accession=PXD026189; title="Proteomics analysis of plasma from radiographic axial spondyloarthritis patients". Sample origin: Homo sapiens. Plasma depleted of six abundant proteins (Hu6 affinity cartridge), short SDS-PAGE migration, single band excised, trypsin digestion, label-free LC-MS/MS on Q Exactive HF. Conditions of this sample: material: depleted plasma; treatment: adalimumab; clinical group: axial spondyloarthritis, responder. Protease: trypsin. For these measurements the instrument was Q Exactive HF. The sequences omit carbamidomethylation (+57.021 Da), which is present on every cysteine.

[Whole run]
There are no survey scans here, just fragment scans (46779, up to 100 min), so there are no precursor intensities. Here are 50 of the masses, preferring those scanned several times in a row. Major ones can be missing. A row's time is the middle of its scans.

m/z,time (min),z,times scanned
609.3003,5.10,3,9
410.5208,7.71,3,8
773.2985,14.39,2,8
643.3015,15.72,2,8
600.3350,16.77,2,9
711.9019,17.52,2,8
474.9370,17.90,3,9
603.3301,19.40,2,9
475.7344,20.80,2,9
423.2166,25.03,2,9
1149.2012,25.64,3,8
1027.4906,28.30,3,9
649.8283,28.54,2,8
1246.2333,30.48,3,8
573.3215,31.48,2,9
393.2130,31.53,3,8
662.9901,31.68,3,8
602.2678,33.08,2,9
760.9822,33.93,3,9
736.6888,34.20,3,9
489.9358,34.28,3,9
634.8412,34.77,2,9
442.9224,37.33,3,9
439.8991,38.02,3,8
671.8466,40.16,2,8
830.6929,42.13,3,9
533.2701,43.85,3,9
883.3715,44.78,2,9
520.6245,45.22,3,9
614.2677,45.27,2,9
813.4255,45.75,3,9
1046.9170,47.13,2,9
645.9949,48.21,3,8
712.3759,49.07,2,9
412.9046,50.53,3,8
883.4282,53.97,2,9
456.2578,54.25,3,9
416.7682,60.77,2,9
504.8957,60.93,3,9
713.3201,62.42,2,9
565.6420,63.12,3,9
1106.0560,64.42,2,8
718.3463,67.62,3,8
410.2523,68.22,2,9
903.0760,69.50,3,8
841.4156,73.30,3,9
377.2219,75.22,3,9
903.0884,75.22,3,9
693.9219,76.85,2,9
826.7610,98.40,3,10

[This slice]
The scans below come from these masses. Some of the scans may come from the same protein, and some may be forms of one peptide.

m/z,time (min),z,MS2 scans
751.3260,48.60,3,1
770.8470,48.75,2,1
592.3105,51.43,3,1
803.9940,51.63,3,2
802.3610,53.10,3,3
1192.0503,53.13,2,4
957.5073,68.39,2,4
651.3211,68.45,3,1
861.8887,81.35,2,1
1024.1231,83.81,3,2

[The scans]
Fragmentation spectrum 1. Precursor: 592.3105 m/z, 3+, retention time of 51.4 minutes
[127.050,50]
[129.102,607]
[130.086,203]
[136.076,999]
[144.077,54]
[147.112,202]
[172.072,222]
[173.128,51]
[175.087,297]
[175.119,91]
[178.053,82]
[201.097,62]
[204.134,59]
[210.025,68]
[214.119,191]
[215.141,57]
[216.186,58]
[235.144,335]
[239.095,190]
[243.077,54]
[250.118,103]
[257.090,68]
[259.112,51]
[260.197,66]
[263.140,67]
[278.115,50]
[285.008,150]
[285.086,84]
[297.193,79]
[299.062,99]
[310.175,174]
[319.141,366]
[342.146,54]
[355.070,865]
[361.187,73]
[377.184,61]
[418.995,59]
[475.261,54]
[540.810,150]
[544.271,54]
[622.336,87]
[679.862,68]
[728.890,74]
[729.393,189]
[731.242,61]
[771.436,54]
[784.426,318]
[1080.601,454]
Possible sequences:
1. NGFVNYPAKPTLYYK (0.99)
Fragment ions: 147.112 (y1); 310.175 (y2); 784.426 (y6); 1080.601 (y9); 540.810 (y9^2+); 622.336 (y10^2+); 728.890 (y12^2+); 172.072 (b2); 319.141 (b3); 129.102 (y1-H2O); 130.086 (y1-NH3); 144.077 (a2); 214.119 (internal-VN); 250.118 (internal-NY-CO); 278.115 (internal-NY); 297.193 (internal-PAK); 361.187 (internal-FVN); 136.076 (immonium Y)

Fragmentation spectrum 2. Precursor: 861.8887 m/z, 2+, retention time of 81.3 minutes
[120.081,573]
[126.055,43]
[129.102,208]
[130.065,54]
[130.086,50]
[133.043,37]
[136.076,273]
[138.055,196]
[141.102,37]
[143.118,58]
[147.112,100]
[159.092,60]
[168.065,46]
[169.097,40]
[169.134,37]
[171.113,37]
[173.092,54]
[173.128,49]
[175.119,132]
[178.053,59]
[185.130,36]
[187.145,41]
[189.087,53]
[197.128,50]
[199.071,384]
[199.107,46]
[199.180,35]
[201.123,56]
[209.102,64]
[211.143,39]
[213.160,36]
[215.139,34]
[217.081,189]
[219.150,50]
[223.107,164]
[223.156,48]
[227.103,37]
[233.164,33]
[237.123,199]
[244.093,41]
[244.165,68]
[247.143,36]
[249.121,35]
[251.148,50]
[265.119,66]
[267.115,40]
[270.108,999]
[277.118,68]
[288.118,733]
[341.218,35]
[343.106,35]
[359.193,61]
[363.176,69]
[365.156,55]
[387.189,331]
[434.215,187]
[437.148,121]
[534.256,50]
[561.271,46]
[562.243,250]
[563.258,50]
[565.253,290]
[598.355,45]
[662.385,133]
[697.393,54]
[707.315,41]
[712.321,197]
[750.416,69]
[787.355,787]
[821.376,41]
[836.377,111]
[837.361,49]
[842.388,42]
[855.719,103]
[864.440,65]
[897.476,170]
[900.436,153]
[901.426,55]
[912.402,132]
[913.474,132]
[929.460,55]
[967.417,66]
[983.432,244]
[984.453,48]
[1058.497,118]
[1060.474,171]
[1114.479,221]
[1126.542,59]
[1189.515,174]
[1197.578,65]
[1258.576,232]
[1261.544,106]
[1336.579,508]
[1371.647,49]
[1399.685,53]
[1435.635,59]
Possible sequences:
1. DTAVFECLPQHAMFG (0.99)
Fragment ions: 223.107 (y2); 562.243 (y5); 787.355 (y7); 900.436 (y8); 1060.474 (y9); 1189.515 (y10); 1336.579 (y11); 1435.635 (y12); 217.081 (b2); 288.118 (b3); 387.189 (b4); 534.256 (b5); 199.071 (b2-H2O); 270.108 (b3-H2O); 189.087 (a2); 359.193 (a4); 143.118 (internal-AV-CO); 171.113 (internal-AV); 173.092 (internal-TA); 209.102 (internal-HA); 211.143 (internal-LP); 219.150 (internal-VF-CO); 247.143 (internal-VF); 249.121 (internal-FE-CO); 277.118 (internal-FE); 363.176 (internal-PQH); 434.215 (internal-PQHA); 437.148 (internal-FEC); 565.253 (internal-PQHAM); 712.321 (internal-PQHAMF); 120.081 (immonium F); 133.043 (immonium C(cam))

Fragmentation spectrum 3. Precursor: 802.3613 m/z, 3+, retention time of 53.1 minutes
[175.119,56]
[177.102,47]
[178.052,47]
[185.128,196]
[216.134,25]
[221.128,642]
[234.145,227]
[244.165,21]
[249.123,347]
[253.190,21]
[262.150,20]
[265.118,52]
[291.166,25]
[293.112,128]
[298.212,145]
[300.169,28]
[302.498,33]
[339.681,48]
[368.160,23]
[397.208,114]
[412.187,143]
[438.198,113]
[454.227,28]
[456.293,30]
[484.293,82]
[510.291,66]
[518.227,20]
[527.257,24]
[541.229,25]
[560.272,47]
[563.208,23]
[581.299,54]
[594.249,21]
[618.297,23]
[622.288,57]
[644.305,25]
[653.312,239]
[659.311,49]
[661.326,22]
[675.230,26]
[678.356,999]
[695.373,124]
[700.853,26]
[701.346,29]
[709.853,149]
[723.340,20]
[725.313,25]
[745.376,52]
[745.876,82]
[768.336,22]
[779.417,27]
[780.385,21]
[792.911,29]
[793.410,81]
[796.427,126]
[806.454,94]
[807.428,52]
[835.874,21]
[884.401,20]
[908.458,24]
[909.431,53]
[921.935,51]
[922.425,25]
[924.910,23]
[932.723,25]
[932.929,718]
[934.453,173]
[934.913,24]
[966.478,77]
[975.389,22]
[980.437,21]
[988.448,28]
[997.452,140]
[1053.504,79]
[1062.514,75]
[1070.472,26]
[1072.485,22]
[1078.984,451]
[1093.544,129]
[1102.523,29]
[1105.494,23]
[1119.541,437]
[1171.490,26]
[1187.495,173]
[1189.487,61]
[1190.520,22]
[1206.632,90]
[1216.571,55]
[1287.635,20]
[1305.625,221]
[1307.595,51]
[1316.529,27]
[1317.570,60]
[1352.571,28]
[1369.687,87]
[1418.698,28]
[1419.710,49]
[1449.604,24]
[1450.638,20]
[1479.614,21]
Possible sequences:
1. TFYEPGEEITYSCKPGYVSR + a sodium ion in place of a proton (+21.982 Da) (site open) (0.90)
Fragment ions: 175.119 (y1); 262.150 (y2); 581.299 (y5); 678.356 (y6); 339.681 (y6^2+); 806.454 (y7); 966.478 (y8); 1053.504 (y9); 527.257 (y9^2+); 1216.571 (y10); 659.311 (y11^2+); 780.385 (y13^2+); 884.401 (y15^2+); 932.929 (y16^2+); 997.452 (y17^2+); 1078.984 (y18^2+); 249.123 (b2); 412.187 (b3); 541.229 (b4); 975.389 (b8); 1189.487 (b10); 1352.571 (b11); 1072.485 (b18^2+); 661.326 (y6-NH3); 988.448 (y17-H2O^2+); 1070.472 (y18-NH3^2+); 1171.490 (b10-H2O); 221.128 (a2); 265.118 (internal-TY); 293.112 (internal-YE)

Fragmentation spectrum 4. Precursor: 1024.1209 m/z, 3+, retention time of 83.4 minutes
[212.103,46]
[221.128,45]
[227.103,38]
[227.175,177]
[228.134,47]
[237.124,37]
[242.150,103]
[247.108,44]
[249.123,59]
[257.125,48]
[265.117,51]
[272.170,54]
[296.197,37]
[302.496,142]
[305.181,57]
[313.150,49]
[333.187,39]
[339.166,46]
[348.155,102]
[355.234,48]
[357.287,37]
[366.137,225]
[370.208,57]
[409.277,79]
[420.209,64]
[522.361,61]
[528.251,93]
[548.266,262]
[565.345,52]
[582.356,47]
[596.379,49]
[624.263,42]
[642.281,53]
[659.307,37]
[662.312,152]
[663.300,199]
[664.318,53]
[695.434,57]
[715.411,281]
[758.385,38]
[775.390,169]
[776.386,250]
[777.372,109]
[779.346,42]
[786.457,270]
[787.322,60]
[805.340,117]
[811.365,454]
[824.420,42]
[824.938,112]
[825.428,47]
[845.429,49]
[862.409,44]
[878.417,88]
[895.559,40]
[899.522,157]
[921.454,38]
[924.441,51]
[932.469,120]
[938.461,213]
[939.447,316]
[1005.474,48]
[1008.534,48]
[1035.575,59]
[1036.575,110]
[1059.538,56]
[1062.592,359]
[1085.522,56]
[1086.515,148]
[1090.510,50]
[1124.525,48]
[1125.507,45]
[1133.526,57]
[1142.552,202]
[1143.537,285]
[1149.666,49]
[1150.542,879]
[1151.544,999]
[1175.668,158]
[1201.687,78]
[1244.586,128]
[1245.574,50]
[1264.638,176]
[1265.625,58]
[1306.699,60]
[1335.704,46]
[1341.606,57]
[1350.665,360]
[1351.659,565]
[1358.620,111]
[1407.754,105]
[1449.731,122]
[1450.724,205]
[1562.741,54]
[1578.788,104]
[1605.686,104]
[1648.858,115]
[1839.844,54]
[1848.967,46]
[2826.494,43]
Possible sequences:
1. YTTFEYPNTISFSCNTGFYLN[+0.9840]GADSAK via the M+1 peak (0.90)
Fragment ions: 305.181 (y3); 420.209 (y4); 548.266 (y6); 663.300 (y7); 776.386 (y8); 939.447 (y9); 1086.515 (y10); 1143.537 (y11); 1244.586 (y12); 1358.620 (y13); 1605.686 (y15); 265.117 (b2); 642.281 (b5); 805.340 (b6); 1125.507 (y11-H2O); 1341.606 (y13-NH3); 247.108 (b2-H2O); 348.155 (b3-H2O); 624.263 (b5-H2O); 787.322 (b6-H2O); 237.124 (a2); 313.150 (internal-PNT)

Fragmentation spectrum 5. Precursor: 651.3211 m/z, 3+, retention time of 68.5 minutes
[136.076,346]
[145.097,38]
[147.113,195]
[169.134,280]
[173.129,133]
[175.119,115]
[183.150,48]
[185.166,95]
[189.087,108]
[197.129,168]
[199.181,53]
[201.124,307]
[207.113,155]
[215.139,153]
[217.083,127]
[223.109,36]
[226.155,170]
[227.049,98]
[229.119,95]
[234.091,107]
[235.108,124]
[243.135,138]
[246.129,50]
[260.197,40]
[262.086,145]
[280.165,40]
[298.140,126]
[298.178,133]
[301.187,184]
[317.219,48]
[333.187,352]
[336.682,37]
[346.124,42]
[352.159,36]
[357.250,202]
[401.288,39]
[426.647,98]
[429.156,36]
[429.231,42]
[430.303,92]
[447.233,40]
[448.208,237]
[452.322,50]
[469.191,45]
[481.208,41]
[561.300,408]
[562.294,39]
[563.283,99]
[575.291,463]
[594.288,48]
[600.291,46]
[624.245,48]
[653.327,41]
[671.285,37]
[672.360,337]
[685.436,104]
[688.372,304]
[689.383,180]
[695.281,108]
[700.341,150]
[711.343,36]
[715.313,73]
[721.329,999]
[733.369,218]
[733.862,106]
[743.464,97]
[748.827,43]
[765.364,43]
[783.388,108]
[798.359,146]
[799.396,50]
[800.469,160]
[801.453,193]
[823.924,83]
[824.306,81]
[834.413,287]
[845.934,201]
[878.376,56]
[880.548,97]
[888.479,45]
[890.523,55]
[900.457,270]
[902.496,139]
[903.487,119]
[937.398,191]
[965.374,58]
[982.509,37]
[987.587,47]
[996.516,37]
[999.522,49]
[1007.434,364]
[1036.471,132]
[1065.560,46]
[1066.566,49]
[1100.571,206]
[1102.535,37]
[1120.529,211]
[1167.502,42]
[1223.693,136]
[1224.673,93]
Possible sequences:
1. TCPKPDDLPFSTVVPLK with a calcium ion in place of two protons (+37.947 Da) (unlocalised) (0.40)
Fragment ions: 147.113 (y1); 260.197 (y2); 357.250 (y3); 743.464 (y7); 890.523 (y8); 987.587 (y9); 733.369 (y13^2+); 845.934 (y15^2+); 262.086 (b2); 426.647 (b7^2+); 965.374 (b8); 748.827 (b13^2+); 798.359 (b14^2+); 234.091 (a2)

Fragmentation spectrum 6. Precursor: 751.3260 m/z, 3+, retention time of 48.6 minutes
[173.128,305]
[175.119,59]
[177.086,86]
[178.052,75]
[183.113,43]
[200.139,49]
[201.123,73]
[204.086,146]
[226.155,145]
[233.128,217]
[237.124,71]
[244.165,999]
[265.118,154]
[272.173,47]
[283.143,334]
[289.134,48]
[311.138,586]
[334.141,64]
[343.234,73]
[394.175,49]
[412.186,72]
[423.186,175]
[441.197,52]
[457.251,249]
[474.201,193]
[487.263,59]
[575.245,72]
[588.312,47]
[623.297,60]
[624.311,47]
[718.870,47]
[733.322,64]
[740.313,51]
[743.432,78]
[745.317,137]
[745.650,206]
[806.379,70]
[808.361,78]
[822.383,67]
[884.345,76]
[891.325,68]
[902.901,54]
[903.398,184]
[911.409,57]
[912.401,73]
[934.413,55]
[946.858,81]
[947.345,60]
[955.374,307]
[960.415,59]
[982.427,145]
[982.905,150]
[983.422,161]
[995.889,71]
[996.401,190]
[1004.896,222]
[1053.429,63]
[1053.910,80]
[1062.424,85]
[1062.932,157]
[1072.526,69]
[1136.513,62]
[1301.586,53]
Possible sequences:
1. KCSYTEDAQCIDGTIEVPK with a potassium ion in place of a proton (+37.956 Da) (unlocalised) (0.40)
Fragment ions: 244.165 (y2); 343.234 (y3); 743.432 (y7); 982.427 (y17^2+); 1062.424 (y18^2+); 289.134 (b2); 884.345 (b7); 955.374 (b8); 1004.896 (b17^2+); 1053.429 (b18^2+); 226.155 (y2-H2O); 733.322 (y13-H2O^2+); 1053.910 (y18-NH3^2+); 946.858 (b16-NH3^2+); 995.889 (b17-H2O^2+); 996.401 (b17-NH3^2+); 745.317 (parent-H2O^3+); 745.650 (parent-NH3^3+); 1062.932 (y18^2+ isotope)

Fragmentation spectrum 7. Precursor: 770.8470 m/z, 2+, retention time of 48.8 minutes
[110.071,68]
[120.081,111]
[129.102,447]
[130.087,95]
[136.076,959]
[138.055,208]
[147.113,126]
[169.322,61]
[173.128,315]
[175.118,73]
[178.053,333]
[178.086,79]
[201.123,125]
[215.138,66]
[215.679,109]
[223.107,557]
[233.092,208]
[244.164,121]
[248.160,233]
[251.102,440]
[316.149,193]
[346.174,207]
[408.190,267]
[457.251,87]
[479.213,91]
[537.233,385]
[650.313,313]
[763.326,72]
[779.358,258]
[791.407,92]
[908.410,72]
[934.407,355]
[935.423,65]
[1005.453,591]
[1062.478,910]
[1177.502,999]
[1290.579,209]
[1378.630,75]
Possible sequences:
1. YSLDGPEEIECTK (0.99)
Fragment ions: 147.113 (y1); 248.160 (y2); 408.190 (y3); 537.233 (y4); 650.313 (y5); 779.358 (y6); 1005.453 (y8); 1062.478 (y9); 1177.502 (y10); 1290.579 (y11); 251.102 (b2); 479.213 (b4); 129.102 (y1-H2O); 130.087 (y1-NH3); 233.092 (b2-H2O); 346.174 (b3-H2O); 223.107 (a2); 173.128 (internal-SL-CO); 201.123 (internal-SL); 316.149 (internal-SLD); 136.076 (immonium Y)

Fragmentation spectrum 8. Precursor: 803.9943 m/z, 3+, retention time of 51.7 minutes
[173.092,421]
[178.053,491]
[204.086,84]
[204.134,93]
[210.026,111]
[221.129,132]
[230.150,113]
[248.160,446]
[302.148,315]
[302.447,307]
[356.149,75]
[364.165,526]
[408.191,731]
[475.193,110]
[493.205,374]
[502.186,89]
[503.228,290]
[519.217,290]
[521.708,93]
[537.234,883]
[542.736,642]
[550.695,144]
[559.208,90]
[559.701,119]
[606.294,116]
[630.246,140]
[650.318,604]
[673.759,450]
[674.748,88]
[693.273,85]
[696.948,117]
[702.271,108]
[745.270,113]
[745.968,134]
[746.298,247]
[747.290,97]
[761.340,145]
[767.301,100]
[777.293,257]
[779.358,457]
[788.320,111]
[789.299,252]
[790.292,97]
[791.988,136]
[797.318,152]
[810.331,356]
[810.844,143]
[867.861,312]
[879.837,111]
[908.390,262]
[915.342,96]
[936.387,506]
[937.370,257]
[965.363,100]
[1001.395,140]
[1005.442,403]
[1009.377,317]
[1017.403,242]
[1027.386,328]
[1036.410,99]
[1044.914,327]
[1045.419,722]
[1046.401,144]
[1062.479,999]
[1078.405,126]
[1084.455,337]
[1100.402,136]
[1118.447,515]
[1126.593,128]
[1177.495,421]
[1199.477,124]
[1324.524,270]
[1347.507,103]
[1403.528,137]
Relative to scan 7, this peptide measures about 869.28 Da heavier. The peaks in common include that scan's y2, y3, y4, y5, y6, y8 and y9.
Possible sequences:
1. ATFGCHDGYSLDGPEEIECTK with an aluminium ion in place of three protons (+23.958 Da); the site is not settled (0.90)
Fragment ions: 248.160 (y2); 408.191 (y3); 537.234 (y4); 650.318 (y5); 779.358 (y6); 908.390 (y7); 1005.442 (y8); 503.228 (y8^2+); 1062.479 (y9); 1017.403 (y17^2+); 173.092 (b2); 789.299 (b7); 1009.377 (b9); 674.748 (b12^2+); 937.370 (b17^2+); 230.150 (y2-H2O); 519.217 (y4-H2O); 761.340 (y6-H2O); 302.148 (b3-H2O); 1078.405 (b10-H2O); 502.186 (internal-FGCH)

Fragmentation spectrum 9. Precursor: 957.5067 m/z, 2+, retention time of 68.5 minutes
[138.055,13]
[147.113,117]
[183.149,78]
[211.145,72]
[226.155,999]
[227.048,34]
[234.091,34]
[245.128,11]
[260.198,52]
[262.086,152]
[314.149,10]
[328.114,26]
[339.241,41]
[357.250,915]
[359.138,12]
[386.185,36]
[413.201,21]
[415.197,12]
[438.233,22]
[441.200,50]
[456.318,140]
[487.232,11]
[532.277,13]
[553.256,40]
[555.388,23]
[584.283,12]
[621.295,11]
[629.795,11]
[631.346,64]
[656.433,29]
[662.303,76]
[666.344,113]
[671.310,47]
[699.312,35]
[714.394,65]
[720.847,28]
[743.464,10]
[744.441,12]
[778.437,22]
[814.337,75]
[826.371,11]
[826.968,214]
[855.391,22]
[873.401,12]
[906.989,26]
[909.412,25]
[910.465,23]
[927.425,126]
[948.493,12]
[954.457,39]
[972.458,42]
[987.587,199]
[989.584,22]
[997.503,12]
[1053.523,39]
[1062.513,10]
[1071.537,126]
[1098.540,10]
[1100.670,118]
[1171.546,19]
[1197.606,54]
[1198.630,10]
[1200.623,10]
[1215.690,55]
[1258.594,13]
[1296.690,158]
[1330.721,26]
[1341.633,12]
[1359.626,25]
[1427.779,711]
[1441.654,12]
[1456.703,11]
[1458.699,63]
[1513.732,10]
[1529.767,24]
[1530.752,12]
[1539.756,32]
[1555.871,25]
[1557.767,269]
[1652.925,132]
Possible sequences:
1. TCPKPDDLPFSTVVPLK (0.99)
Fragment ions: 147.113 (y1); 260.198 (y2); 357.250 (y3); 456.318 (y4); 555.388 (y5); 656.433 (y6); 743.464 (y7); 987.587 (y9); 1100.670 (y10); 1215.690 (y11); 1330.721 (y12); 1427.779 (y13); 714.394 (y13^2+); 1555.871 (y14); 778.437 (y14^2+); 1652.925 (y15); 826.968 (y15^2+); 906.989 (y16^2+); 262.086 (b2); 359.138 (b3); 487.232 (b4); 584.283 (b5); 699.312 (b6); 814.337 (b7); 927.425 (b8); 1171.546 (b10); 629.795 (b11^2+); 1359.626 (b12); 1458.699 (b13); 1557.767 (b14); 339.241 (y3-H2O); 909.412 (b8-H2O); 671.310 (b12-H2O^2+); 1441.654 (b13-NH3); 720.847 (b13-H2O^2+); 1539.756 (b14-H2O); 234.091 (a2); 1529.767 (a14); 948.493 (parent-H2O^2+); 183.149 (internal-LP-CO); 211.145 (internal-LP); 226.155 (internal-PK); 245.128 (internal-PF); 328.114 (internal-PDD); 386.185 (internal-CPK); 438.233 (internal-PKPD); 441.200 (internal-PDDL); 532.277 (internal-PFSTV); 631.346 (internal-PFSTVV); 666.344 (internal-PKPDDL)

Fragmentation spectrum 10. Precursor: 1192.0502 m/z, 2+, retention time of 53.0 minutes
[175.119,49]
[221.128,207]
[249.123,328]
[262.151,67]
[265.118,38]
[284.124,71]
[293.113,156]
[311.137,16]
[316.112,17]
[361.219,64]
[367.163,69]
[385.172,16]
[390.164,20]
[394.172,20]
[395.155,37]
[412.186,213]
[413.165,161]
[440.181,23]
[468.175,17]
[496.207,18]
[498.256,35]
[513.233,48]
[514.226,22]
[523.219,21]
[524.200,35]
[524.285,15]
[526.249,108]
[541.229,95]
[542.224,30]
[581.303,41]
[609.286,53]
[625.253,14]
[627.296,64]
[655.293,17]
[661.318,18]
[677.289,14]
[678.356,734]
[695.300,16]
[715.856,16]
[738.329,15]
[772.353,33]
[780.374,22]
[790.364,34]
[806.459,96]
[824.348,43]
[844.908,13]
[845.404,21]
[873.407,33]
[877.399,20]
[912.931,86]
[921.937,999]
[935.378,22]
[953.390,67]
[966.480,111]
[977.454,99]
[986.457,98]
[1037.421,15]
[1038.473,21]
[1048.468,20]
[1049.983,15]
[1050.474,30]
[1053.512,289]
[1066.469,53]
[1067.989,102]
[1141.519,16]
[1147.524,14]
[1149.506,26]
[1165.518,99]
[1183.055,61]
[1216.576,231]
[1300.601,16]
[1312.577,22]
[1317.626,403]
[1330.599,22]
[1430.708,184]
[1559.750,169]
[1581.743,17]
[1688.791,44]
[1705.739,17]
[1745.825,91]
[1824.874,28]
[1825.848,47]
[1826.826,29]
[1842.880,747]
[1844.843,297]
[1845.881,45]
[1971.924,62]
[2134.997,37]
Relative to scan 3, this peptide measures about 21.98 Da lighter. The peaks in common include that scan's y2, y5, y6, y7, y8, y9, y10 and y13^2+. Moved by the same mass, divided by the ion's charge: that scan's y15^2+ to 873.407, y16^2+ to 921.937, y17^2+ to 986.457, y18^2+ to 1067.989.
Possible sequences:
1. TFYEPGEEITYSCKPGYVSR (0.99)
Fragment ions: 175.119 (y1); 262.151 (y2); 361.219 (y3); 524.285 (y4); 581.303 (y5); 678.356 (y6); 806.459 (y7); 966.480 (y8); 1053.512 (y9); 1216.576 (y10); 1317.626 (y11); 1430.708 (y12); 715.856 (y12^2+); 1559.750 (y13); 780.374 (y13^2+); 1688.791 (y14); 844.908 (y14^2+); 1745.825 (y15); 873.407 (y15^2+); 1842.880 (y16); 921.937 (y16^2+); 1971.924 (y17); 986.457 (y17^2+); 1067.989 (y18^2+); 1141.519 (y19^2+); 249.123 (b2); 412.186 (b3); 541.229 (b4); 695.300 (b6); 824.348 (b7); 953.390 (b8); 1066.469 (b9); 1705.739 (b14); 1300.601 (y11-NH3); 1824.874 (y16-H2O); 1825.848 (y16-NH3); 912.931 (y16-H2O^2+); 977.454 (y17-H2O^2+); 394.172 (b3-H2O); 523.219 (b4-H2O); 677.289 (b6-H2O); 935.378 (b8-H2O); 1048.468 (b9-H2O); 1149.506 (b10-H2O); 1312.577 (b11-H2O); 221.128 (a2); 513.233 (a4); 1038.473 (a9); 1183.055 (parent-H2O^2+); 265.118 (internal-TY); 284.124 (internal-EPG); 293.113 (internal-YE); 311.137 (internal-FY); 316.112 (internal-GEE); 390.164 (internal-YEP); 413.165 (internal-EPGE); 440.181 (internal-FYE); 526.249 (internal-PGEEI); 627.296 (internal-PGEEIT); 845.404 (y14^2+ isotope)

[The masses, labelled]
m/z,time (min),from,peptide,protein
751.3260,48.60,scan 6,KCSYTEDAQCIDGTIEVPK + a potassium ion in place of a proton (+37.956 Da) (site open) (only a guess),"APOH, if the peptide is right"
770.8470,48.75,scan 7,YSLDGPEEIECTK,APOH
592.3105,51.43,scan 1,NGFVNYPAKPTLYYK,APOH
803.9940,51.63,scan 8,"ATFGCHDGYSLDGPEEIECTK, carrying an aluminium ion in place of three protons (+23.958 Da) at an undetermined site",APOH
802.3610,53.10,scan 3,"TFYEPGEEITYSCKPGYVSR and a sodium ion in place of a proton (+21.982 Da), position not fixed by the fragments",APOH
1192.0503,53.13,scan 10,TFYEPGEEITYSCKPGYVSR,APOH
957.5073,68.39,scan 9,TCPKPDDLPFSTVVPLK,APOH
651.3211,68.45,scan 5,"TCPKPDDLPFSTVVPLK and a calcium ion in place of two protons (+37.947 Da), position not fixed by the fragments (only a guess)","APOH, if the peptide is right"
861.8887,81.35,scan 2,DTAVFECLPQHAMFG,APOH
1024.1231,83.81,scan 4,YTTFEYPNTISFSCNTGFYLN[+0.9840]GADSAK via the M+1 peak,APOH

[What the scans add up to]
- Scans 1, 2, 3, 4, 7, 8, 9 and 10: 7 peptides of Beta-2-glycoprotein 1 (APOH, P02749). These scans cover residues 22-58, 97-123, 168-182, 213-227 and 230-250 of its 345 residues. Scans 5 and 6 may belong here too.